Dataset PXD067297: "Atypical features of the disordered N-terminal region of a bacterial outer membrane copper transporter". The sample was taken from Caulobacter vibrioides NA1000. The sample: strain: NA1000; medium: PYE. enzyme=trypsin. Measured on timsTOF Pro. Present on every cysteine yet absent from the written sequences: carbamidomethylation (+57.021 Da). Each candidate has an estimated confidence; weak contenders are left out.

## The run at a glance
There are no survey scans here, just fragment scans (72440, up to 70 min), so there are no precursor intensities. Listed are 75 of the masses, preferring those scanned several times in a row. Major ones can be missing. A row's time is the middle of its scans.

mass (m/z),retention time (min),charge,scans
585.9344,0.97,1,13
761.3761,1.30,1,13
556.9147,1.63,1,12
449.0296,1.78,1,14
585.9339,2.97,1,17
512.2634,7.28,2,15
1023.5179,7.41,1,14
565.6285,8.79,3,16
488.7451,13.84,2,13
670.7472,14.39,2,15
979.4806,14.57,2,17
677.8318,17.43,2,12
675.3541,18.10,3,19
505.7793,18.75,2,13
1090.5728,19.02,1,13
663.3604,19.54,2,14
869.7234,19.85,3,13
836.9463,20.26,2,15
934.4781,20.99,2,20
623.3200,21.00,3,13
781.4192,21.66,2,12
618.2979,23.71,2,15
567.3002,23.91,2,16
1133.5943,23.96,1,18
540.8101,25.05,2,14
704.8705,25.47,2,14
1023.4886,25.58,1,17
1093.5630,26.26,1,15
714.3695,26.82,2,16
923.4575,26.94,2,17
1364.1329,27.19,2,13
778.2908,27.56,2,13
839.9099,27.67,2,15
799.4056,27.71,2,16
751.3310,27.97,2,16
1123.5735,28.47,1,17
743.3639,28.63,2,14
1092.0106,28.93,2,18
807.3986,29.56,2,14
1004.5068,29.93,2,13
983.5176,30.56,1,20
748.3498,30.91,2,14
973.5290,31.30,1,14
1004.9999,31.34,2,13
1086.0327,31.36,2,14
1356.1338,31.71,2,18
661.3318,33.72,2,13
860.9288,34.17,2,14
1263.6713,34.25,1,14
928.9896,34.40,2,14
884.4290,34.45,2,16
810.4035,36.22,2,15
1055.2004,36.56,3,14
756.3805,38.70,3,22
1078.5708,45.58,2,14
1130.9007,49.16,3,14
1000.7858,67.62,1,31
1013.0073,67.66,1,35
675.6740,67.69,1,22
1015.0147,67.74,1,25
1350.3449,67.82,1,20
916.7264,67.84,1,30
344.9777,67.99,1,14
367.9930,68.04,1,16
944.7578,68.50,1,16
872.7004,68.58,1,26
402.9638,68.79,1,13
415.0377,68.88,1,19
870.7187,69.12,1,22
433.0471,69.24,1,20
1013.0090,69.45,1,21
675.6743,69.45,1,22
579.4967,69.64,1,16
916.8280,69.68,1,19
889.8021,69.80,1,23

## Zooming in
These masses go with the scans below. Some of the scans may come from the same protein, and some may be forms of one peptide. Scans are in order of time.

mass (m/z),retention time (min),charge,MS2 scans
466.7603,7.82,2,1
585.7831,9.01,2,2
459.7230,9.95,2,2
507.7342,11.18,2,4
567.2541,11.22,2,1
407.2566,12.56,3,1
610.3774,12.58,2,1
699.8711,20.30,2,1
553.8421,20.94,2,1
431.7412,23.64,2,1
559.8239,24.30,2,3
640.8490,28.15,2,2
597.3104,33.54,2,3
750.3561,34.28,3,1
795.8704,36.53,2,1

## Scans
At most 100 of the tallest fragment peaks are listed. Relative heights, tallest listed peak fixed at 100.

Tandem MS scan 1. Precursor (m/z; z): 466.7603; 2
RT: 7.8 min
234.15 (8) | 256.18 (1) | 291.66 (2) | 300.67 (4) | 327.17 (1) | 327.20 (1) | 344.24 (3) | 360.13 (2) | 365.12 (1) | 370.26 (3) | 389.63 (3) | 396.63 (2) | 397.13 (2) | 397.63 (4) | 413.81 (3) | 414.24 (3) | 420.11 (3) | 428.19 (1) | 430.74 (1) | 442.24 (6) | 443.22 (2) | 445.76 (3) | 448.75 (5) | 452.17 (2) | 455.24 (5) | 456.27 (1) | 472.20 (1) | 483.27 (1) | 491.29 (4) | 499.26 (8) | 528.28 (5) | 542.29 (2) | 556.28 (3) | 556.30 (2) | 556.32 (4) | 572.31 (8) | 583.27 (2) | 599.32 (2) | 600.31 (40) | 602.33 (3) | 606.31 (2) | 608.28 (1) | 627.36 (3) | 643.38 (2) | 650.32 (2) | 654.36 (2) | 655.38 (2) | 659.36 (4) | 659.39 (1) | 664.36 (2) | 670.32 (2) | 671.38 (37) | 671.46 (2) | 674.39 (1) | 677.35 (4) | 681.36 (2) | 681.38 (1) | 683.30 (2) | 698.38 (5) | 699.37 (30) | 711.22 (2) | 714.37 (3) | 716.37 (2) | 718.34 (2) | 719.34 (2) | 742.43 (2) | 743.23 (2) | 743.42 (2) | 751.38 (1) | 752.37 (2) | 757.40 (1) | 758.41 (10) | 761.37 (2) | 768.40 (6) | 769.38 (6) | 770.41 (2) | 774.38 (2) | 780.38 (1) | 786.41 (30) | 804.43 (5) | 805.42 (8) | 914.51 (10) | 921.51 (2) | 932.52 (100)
Possible peptides:
1. VRADGTVSK, probability 99%
Peak identities: 234.15 y2 | 491.29 y5 | 606.31 y6 | 677.35 y7 | 256.18 b2 | 442.24 b4 | 499.26 b5 | 600.31 b6 | 699.37 b7 | 786.41 b8 | 583.27 b6-NH3 | 291.66 b6-H2O++ | 681.36 b7-H2O | 768.40 b8-H2O | 769.38 b8-NH3 | 671.38 a7 | 932.52 prec

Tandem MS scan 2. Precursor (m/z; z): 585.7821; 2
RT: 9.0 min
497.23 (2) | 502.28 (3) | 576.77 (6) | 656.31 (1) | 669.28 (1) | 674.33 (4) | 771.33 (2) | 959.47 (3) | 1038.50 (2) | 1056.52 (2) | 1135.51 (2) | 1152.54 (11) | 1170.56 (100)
Possible peptides:
1. NPGLDGDGNRR, probability 45%
2. NPGIDGDGNRR, probability 45%
Peak identities, taking the likeliest candidate: 502.28 y4 | 674.33 y6 | 959.47 y9 | 1056.52 y10 | 497.23 b5 | 669.28 b7 | 1038.50 y10-H2O | 576.77 prec-H2O++ | 1170.56 prec

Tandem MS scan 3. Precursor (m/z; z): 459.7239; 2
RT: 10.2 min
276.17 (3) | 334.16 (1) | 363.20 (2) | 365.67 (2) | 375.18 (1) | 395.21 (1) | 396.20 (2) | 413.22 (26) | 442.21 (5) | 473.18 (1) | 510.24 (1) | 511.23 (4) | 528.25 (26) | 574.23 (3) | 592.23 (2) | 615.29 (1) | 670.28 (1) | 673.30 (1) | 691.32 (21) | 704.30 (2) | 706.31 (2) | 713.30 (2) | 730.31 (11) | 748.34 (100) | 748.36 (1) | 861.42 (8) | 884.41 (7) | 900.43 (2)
Possible peptides:
1. GLGYDHTR, probability 99%
Peak identities: 276.17 y2 | 413.22 y3 | 528.25 y4 | 691.32 y5 | 748.34 y6 | 861.42 y7 | 395.21 y3-H2O | 396.20 y3-NH3 | 510.24 y4-H2O | 511.23 y4-NH3 | 673.30 y5-H2O | 365.67 y6-H2O++ | 473.18 internal GYDH

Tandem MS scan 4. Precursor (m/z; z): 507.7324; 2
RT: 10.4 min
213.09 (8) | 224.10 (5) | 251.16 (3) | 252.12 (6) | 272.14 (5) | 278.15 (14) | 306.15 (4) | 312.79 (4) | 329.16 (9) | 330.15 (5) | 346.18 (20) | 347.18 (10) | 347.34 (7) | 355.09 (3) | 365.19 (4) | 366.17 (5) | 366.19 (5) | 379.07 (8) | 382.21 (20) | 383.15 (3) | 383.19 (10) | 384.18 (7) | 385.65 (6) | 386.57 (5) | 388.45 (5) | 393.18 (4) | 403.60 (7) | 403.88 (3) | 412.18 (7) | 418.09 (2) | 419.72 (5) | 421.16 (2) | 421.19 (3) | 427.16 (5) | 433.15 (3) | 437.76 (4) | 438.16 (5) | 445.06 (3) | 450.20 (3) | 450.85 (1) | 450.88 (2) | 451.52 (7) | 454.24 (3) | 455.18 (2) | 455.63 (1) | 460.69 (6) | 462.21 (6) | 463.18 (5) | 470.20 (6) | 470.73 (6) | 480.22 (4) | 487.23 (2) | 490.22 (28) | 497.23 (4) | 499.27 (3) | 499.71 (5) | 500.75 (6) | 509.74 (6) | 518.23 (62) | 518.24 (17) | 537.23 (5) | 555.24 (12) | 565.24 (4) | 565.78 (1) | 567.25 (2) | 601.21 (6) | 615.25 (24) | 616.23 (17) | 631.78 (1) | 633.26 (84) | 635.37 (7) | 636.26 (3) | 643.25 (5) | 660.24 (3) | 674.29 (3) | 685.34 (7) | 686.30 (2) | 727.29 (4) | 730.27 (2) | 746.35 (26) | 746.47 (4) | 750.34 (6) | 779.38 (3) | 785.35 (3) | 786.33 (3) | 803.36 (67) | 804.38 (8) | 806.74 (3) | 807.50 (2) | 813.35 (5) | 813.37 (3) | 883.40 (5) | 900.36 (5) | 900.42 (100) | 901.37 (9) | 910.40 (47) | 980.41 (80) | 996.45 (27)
Possible peptides:
1. NPGLDGDGNR, probability 50%
2. NPGIDGDGNR, probability 50%
Peak identities, taking the likeliest candidate: 346.18 y3 | 518.23 y5 | 633.26 y6 | 746.35 y7 | 803.36 y8 | 900.42 y9 | 382.21 b4 | 497.23 b5 | 272.14 y2-NH3 | 329.16 y3-NH3 | 615.25 y6-H2O | 616.23 y6-NH3 | 785.35 y8-H2O | 786.33 y8-NH3 | 393.18 y8-H2O++ | 883.40 y9-NH3 | 365.19 b4-NH3 | 480.22 b5-NH3 | 537.23 b6-NH3 | 555.24 internal PGLDGD

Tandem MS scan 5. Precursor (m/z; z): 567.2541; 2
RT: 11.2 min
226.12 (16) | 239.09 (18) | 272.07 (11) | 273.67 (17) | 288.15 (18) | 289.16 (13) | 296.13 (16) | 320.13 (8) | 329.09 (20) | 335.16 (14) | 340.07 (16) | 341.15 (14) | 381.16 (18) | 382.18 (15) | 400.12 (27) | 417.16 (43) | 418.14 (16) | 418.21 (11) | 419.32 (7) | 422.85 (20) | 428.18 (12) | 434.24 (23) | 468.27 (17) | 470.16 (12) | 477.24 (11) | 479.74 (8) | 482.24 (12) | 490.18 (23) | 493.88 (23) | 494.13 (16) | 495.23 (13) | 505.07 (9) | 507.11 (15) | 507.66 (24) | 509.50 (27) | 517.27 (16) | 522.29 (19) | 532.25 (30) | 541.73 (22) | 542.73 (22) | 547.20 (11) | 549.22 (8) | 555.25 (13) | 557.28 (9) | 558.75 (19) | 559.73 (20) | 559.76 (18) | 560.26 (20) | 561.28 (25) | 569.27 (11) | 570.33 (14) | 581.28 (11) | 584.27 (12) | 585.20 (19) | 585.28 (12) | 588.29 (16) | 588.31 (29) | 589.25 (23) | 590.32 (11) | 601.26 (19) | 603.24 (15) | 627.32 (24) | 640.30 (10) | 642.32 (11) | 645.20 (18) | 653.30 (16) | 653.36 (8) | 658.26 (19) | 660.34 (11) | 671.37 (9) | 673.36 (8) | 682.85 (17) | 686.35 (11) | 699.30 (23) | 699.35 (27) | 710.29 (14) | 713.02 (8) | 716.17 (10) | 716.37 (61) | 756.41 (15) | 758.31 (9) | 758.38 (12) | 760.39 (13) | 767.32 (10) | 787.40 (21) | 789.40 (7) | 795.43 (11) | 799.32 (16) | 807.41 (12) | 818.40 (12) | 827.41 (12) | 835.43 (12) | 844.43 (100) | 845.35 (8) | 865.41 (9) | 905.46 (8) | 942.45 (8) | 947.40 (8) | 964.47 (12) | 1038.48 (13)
Possible peptides:
1. ECGAQGLENR, probability 99%
Peak identities: 289.16 y2 | 418.21 y3 | 588.31 y5 | 716.37 y6 | 787.40 y7 | 844.43 y8 | 418.14 b4 | 845.35 b8 | 699.35 y6-NH3 | 827.41 y8-NH3 | 272.07 b2-H2O | 329.09 b3-H2O | 400.12 b4-H2O | 585.20 b6-H2O | 558.75 prec-NH3++ | 417.16 internal CGAQ

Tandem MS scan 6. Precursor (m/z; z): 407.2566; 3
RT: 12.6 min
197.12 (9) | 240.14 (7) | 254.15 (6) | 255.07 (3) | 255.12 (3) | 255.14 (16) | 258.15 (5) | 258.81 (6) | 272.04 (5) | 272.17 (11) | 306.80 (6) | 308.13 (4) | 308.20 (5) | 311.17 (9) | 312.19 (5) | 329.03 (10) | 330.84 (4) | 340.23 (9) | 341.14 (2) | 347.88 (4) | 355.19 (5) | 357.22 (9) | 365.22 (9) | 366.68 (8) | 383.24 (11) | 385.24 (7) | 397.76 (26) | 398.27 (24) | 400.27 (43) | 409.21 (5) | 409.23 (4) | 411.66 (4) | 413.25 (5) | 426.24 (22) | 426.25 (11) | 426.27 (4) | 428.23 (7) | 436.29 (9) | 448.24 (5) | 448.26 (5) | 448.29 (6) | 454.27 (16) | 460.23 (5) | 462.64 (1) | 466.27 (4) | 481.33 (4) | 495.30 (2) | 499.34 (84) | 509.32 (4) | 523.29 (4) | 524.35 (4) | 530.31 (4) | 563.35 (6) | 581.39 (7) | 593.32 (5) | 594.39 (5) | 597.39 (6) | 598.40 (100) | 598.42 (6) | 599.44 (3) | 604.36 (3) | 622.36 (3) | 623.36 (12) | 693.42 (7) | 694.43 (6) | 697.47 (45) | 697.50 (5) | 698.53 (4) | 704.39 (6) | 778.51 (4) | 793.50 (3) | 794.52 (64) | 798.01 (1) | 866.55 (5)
Possible peptides:
1. KEPAPVVVKPR, probability 99%
Peak identities: 272.17 y2 | 400.27 y3 | 499.34 y4 | 598.40 y5 | 697.47 y6 | 794.52 y7 | 397.76 y7++ | 258.15 b2 | 355.19 b3 | 426.24 b4 | 523.29 b5 | 622.36 b6 | 255.14 y2-NH3 | 383.24 y3-NH3 | 240.14 b2-H2O | 409.21 b4-NH3 | 704.39 b7-NH3 | 365.22 internal PAPV | 563.35 internal PAPVVV

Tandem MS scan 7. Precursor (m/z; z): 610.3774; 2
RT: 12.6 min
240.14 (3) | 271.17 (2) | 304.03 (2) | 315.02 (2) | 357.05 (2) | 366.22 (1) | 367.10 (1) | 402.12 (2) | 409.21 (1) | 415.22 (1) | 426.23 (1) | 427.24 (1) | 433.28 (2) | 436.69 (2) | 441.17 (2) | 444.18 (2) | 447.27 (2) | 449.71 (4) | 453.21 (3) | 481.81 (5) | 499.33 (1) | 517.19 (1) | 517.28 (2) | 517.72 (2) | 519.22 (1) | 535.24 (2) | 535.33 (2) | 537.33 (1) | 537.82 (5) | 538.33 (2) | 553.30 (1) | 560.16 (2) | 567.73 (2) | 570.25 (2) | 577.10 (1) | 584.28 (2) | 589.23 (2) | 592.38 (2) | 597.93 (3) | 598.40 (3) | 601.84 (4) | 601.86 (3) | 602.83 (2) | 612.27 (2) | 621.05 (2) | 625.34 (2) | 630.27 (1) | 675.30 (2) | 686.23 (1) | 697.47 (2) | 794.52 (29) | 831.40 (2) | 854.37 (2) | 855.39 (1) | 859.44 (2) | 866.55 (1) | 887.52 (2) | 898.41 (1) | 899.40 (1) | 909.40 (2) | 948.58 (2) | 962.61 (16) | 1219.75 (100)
The same neutral mass as scan 6, in a different charge state and at about the same time. Recurring here: scan 6's b4, y4, y5, y6 and y7.
Possible peptides:
1. KEPAPVVVKPR, probability 99%
Peak identities: 499.33 y4 | 598.40 y5 | 697.47 y6 | 794.52 y7 | 433.28 y8++ | 962.61 y9 | 481.81 y9++ | 426.23 b4 | 948.58 b9 | 537.33 y10-H2O++ | 537.82 y10-NH3++ | 240.14 b2-H2O | 409.21 b4-NH3 | 601.86 prec-NH3++ | 1219.75 prec

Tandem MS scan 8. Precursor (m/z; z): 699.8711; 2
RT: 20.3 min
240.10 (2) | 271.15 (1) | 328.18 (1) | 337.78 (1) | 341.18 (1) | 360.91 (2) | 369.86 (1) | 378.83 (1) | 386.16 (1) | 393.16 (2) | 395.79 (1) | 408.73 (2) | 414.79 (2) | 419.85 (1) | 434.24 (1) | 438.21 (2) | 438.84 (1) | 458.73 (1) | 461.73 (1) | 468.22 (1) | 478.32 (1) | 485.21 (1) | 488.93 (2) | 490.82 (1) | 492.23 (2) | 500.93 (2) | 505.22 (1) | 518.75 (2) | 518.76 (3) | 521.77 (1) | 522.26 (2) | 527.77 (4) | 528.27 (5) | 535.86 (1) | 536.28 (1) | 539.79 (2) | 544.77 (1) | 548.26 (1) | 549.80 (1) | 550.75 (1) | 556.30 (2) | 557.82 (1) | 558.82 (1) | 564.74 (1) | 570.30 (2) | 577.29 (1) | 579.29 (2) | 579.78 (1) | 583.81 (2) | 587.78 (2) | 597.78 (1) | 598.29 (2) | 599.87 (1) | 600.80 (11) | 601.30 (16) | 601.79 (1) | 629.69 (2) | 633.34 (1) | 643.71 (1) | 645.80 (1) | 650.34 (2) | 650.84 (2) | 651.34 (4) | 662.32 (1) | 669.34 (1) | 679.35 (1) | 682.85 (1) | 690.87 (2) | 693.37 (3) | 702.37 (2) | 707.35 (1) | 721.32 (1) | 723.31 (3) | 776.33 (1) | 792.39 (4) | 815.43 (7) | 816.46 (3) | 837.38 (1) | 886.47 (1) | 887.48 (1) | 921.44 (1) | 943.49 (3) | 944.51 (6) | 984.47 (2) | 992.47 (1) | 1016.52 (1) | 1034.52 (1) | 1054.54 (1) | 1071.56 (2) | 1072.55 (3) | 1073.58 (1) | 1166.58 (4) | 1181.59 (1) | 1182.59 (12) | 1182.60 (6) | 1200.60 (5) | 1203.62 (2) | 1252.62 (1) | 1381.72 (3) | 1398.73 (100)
Possible peptides:
1. VVEQGAHAELFAK, probability 99%
Peak identities: 815.43 y7 | 886.47 y8 | 943.49 y9 | 1071.56 y10 | 536.28 y10++ | 1200.60 y11 | 600.80 y11++ | 650.34 y12++ | 792.39 b8 | 921.44 b9 | 1034.52 b10 | 1181.59 b11 | 1252.62 b12 | 1054.54 y10-NH3 | 527.77 y10-NH3++ | 1182.59 y11-H2O | 1016.52 b10-H2O | 690.87 prec-H2O++ | 1398.73 prec | 601.30 y11++ iso1 | 650.84 y12++ iso1

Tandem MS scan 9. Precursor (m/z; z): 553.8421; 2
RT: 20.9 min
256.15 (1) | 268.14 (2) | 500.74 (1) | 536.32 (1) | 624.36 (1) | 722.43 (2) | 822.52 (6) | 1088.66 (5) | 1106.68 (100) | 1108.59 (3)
Possible peptides:
1. QRPGAIVIPR, probability 60%
Peak identities: 822.52 y8 | 722.43 b7 | 268.14 b2-NH3 | 1106.68 prec

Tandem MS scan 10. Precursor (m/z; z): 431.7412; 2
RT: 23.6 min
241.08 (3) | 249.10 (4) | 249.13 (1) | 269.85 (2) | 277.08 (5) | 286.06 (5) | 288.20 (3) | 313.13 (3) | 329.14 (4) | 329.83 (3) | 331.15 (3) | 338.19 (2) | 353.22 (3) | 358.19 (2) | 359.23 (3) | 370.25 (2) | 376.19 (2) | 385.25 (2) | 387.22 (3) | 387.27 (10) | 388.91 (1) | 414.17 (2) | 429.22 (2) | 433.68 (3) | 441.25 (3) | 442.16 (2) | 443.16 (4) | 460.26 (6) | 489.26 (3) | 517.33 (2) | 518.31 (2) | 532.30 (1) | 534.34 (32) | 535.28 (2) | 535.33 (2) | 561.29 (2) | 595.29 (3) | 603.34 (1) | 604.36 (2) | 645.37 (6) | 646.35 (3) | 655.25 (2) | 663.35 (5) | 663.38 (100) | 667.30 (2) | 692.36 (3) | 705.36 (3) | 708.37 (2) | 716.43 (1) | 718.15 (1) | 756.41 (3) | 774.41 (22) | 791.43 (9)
Possible peptides:
1. AQEFVIR, probability 99%
Peak identities: 288.20 y2 | 387.27 y3 | 534.34 y4 | 663.38 y5 | 791.43 y6 | 329.14 b3 | 370.25 y3-NH3 | 645.37 y5-H2O | 646.35 y5-NH3 | 774.41 y6-NH3 | 387.22 y6-H2O++ | 489.26 internal EFVI

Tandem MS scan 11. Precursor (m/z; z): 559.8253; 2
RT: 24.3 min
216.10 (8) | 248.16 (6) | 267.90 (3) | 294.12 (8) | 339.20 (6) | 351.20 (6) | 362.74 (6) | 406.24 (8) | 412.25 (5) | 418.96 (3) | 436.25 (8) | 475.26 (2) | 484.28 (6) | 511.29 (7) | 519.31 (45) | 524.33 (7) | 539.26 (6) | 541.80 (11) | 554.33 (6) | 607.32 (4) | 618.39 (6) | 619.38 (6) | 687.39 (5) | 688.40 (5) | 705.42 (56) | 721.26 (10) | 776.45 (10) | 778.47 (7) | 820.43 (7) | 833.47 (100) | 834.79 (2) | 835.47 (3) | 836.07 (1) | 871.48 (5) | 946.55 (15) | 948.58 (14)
Possible peptides:
1. ATIGASVIGTTK, probability 99%
Peak identities: 248.16 y2 | 406.24 y4 | 519.31 y5 | 618.39 y6 | 705.42 y7 | 776.45 y8 | 833.47 y9 | 946.55 y10 | 871.48 b10 | 687.39 y7-H2O | 688.40 y7-NH3 | 216.10 internal GAS

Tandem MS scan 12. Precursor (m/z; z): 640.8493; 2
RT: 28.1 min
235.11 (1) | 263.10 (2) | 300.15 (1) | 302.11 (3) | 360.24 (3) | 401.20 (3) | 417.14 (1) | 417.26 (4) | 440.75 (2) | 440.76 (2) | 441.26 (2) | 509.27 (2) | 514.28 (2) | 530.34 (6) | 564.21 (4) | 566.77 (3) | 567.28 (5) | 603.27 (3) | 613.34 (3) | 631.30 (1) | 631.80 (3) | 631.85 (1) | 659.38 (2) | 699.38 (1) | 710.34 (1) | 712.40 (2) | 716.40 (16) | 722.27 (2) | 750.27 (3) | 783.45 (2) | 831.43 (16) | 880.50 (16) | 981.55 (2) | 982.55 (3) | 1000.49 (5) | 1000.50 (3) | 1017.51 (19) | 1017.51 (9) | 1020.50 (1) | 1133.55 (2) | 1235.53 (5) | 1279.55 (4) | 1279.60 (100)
Possible peptides:
1. DALTPAVVGNAPR, probability 90%
Peak identities: 514.28 y5 | 613.34 y6 | 712.40 y7 | 783.45 y8 | 880.50 y9 | 440.75 y9++ | 981.55 y10 | 300.15 b3 | 401.20 b4 | 631.85 prec-H2O++
Apparently also in the isolation window: FDWDGEIGGKR (2+, m/z 640.30): 263.10 b2 | 417.26 y4 | 530.34 y5 | 564.21 b4 | 659.38 y6 | 716.40 y7 | 750.27 b6 | 831.43 y8 | 1017.51 y9

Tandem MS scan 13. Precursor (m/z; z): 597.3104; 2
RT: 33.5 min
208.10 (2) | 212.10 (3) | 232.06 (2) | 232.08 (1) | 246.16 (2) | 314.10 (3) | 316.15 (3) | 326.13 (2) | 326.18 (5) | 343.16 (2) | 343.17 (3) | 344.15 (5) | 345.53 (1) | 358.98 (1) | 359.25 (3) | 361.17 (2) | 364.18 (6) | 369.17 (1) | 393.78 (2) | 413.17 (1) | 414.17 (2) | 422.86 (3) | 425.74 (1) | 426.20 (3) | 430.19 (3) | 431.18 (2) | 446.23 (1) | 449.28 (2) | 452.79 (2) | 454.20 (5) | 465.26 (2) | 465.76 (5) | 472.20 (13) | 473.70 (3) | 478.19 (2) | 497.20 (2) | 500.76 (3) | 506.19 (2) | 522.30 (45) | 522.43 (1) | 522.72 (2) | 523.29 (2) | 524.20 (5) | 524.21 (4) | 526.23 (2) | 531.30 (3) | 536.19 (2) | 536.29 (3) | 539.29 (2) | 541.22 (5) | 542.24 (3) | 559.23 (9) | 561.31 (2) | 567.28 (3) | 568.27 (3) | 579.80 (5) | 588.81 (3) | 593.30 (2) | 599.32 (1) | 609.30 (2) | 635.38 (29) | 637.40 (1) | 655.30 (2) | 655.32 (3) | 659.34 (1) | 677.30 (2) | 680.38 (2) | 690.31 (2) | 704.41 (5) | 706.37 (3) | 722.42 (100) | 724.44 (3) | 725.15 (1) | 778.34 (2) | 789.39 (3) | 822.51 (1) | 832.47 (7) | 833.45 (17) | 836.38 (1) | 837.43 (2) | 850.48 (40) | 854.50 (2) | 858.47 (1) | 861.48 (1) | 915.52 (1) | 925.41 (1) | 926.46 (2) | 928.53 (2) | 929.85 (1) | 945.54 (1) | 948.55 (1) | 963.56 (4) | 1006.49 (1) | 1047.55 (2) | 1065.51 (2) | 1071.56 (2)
Possible peptides:
1. DDLQSIYLAR, probability 99%
Peak identities: 246.16 y2 | 359.25 y3 | 522.30 y4 | 635.38 y5 | 722.42 y6 | 850.48 y7 | 425.74 y7++ | 963.56 y8 | 344.15 b3 | 472.20 b4 | 559.23 b5 | 704.41 y6-H2O | 832.47 y7-H2O | 833.45 y7-NH3 | 945.54 y8-H2O | 326.13 b3-H2O | 454.20 b4-H2O | 541.22 b5-H2O | 655.30 b6-NH3 | 316.15 a3 | 364.18 internal SIY

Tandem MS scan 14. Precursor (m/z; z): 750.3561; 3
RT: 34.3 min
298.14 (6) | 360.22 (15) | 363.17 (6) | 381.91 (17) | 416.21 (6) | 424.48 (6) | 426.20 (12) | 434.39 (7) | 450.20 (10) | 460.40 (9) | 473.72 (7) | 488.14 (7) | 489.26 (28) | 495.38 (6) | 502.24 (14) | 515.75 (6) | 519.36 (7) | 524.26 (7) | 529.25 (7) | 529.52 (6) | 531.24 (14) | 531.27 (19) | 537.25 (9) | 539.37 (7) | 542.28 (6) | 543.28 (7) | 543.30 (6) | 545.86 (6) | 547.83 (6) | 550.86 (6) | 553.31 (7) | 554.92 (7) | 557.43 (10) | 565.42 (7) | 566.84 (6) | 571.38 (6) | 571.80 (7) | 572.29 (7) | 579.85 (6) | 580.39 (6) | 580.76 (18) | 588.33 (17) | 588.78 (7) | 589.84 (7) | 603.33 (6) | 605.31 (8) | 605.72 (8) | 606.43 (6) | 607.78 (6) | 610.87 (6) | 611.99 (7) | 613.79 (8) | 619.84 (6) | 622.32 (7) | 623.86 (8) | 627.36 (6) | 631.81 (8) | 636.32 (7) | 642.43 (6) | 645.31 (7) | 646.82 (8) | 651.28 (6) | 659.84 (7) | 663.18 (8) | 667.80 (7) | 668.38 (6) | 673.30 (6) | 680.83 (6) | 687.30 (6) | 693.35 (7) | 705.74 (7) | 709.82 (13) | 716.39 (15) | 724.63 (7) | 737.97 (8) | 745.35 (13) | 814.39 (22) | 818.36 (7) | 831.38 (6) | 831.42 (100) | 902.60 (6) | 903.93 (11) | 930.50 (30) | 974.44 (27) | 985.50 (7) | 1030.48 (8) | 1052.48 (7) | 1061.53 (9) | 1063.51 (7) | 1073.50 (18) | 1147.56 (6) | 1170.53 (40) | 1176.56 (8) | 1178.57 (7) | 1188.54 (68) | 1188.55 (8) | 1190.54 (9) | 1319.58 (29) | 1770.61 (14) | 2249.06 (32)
Possible peptides:
1. ADGTVSKEDAVDMVDQVEGGVK, probability 90%
Peak identities: 360.22 y4 | 489.26 y5 | 588.33 y6 | 716.39 y7 | 831.42 y8 | 416.21 y8++ | 930.50 y9 | 1061.53 y10 | 531.27 y10++ | 1176.56 y11 | 588.78 y11++ | 531.24 b6 | 974.44 b10 | 1073.50 b11 | 537.25 b11++ | 1188.54 b12 | 1319.58 b13 | 709.82 b14++ | 831.38 b16++ | 814.39 y8-NH3 | 426.20 b5-H2O | 1170.53 b12-H2O | 651.28 b13-H2O++ | 2249.06 prec

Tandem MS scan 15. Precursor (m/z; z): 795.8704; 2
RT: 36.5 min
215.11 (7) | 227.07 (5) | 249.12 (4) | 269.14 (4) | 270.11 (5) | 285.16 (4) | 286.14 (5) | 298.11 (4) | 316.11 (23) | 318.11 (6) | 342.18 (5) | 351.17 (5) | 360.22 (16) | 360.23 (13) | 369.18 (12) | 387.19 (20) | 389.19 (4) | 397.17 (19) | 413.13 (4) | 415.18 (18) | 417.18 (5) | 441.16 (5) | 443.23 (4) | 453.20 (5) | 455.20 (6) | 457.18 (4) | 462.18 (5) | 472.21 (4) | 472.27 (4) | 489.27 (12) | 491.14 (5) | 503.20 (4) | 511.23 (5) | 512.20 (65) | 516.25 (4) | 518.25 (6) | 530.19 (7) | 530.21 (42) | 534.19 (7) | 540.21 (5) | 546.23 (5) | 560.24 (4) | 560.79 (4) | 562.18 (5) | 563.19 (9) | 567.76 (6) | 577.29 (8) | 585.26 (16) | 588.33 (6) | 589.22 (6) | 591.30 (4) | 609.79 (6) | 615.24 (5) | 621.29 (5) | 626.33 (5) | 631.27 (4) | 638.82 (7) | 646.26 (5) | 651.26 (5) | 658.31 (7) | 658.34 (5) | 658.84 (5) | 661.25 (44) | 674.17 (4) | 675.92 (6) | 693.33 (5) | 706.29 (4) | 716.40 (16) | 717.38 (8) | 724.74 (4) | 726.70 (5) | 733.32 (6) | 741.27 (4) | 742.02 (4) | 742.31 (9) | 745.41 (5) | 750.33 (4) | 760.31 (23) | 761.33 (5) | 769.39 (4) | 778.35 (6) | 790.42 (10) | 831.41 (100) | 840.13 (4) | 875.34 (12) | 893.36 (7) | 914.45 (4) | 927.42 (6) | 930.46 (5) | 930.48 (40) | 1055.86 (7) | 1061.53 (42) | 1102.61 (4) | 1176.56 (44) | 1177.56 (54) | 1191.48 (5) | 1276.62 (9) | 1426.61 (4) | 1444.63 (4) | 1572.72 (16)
Relative to scan 14, the neutral mass is about 658.32 Da lighter. Shared peaks include scan 14's y4, y5, y6, y7, y8, y9, y10 and y11. Moved by the same mass: scan 14's b10 to 316.11 (b3 here), b11 to 415.18 (b4 here), b12 to 530.21 (b5 here), b13 to 661.25 (b6 here).
Possible peptides:
1. EDAVDMVDQVEGGVK, probability 99%
Peak identities: 360.23 y4 | 489.27 y5 | 588.33 y6 | 716.40 y7 | 831.41 y8 | 930.48 y9 | 1061.53 y10 | 1176.56 y11 | 316.11 b3 | 415.18 b4 | 530.21 b5 | 661.25 b6 | 760.31 b7 | 875.34 b8 | 1444.63 b14 | 227.07 b2-H2O | 298.11 b3-H2O | 397.17 b4-H2O | 512.20 b5-H2O | 742.31 b7-H2O | 1426.61 b14-H2O | 387.19 a4 | 286.14 internal DAV | 1177.56 y11 iso1

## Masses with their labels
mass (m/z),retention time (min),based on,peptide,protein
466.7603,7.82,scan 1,VRADGTVSK,TonB-dependent receptor SucA (A0A0H3C7C3)
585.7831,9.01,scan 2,NPGLDGDGNRR (I or L uncertain),TonB-dependent receptor SucA (A0A0H3C7C3)
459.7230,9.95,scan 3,GLGYDHTR,TonB-dependent receptor SucA (A0A0H3C7C3)
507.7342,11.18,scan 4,NPGLDGDGNR (I or L uncertain),TonB-dependent receptor SucA (A0A0H3C7C3)
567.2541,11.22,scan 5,ECGAQGLENR,Beta/gamma crystallin family protein (A0A0H3C6F3)
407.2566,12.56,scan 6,KEPAPVVVKPR,NnrU family membrane protein (A0A0H3C4H8)
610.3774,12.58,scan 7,KEPAPVVVKPR,NnrU family membrane protein (A0A0H3C4H8)
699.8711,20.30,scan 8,VVEQGAHAELFAK,"Multidrug/protein/lipid ABC transporter family, ATP-binding and permease protein (A0A0H3CD50)"
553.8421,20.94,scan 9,QRPGAIVIPR (uncertain),"RND family efflux transporter, MFP subunit (A0A0H3C6V7), if the peptide is right"
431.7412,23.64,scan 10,AQEFVIR,"RND family efflux transporter, MFP subunit (A0A0H3C6V7)"
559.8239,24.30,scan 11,ATIGASVIGTTK,TonB-dependent receptor SucA (A0A0H3C7C3)
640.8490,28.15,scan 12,DALTPAVVGNAPR,TonB-dependent receptor SucA (A0A0H3C7C3)
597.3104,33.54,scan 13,DDLQSIYLAR,TonB-dependent receptor SucA (A0A0H3C7C3)
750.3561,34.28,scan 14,ADGTVSKEDAVDMVDQVEGGVK,TonB-dependent receptor SucA (A0A0H3C7C3)
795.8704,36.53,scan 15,EDAVDMVDQVEGGVK,TonB-dependent receptor SucA (A0A0H3C7C3)

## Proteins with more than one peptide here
- Scans 1, 2, 3, 4, 11, 12, 13, 14 and 15: 9 peptides of TonB-dependent receptor SucA (CCNA_01194, A0A0H3C7C3). These scans cover residues 185-192, 286-306, 608-631, 697-709 and 728-739 of its 817 residues.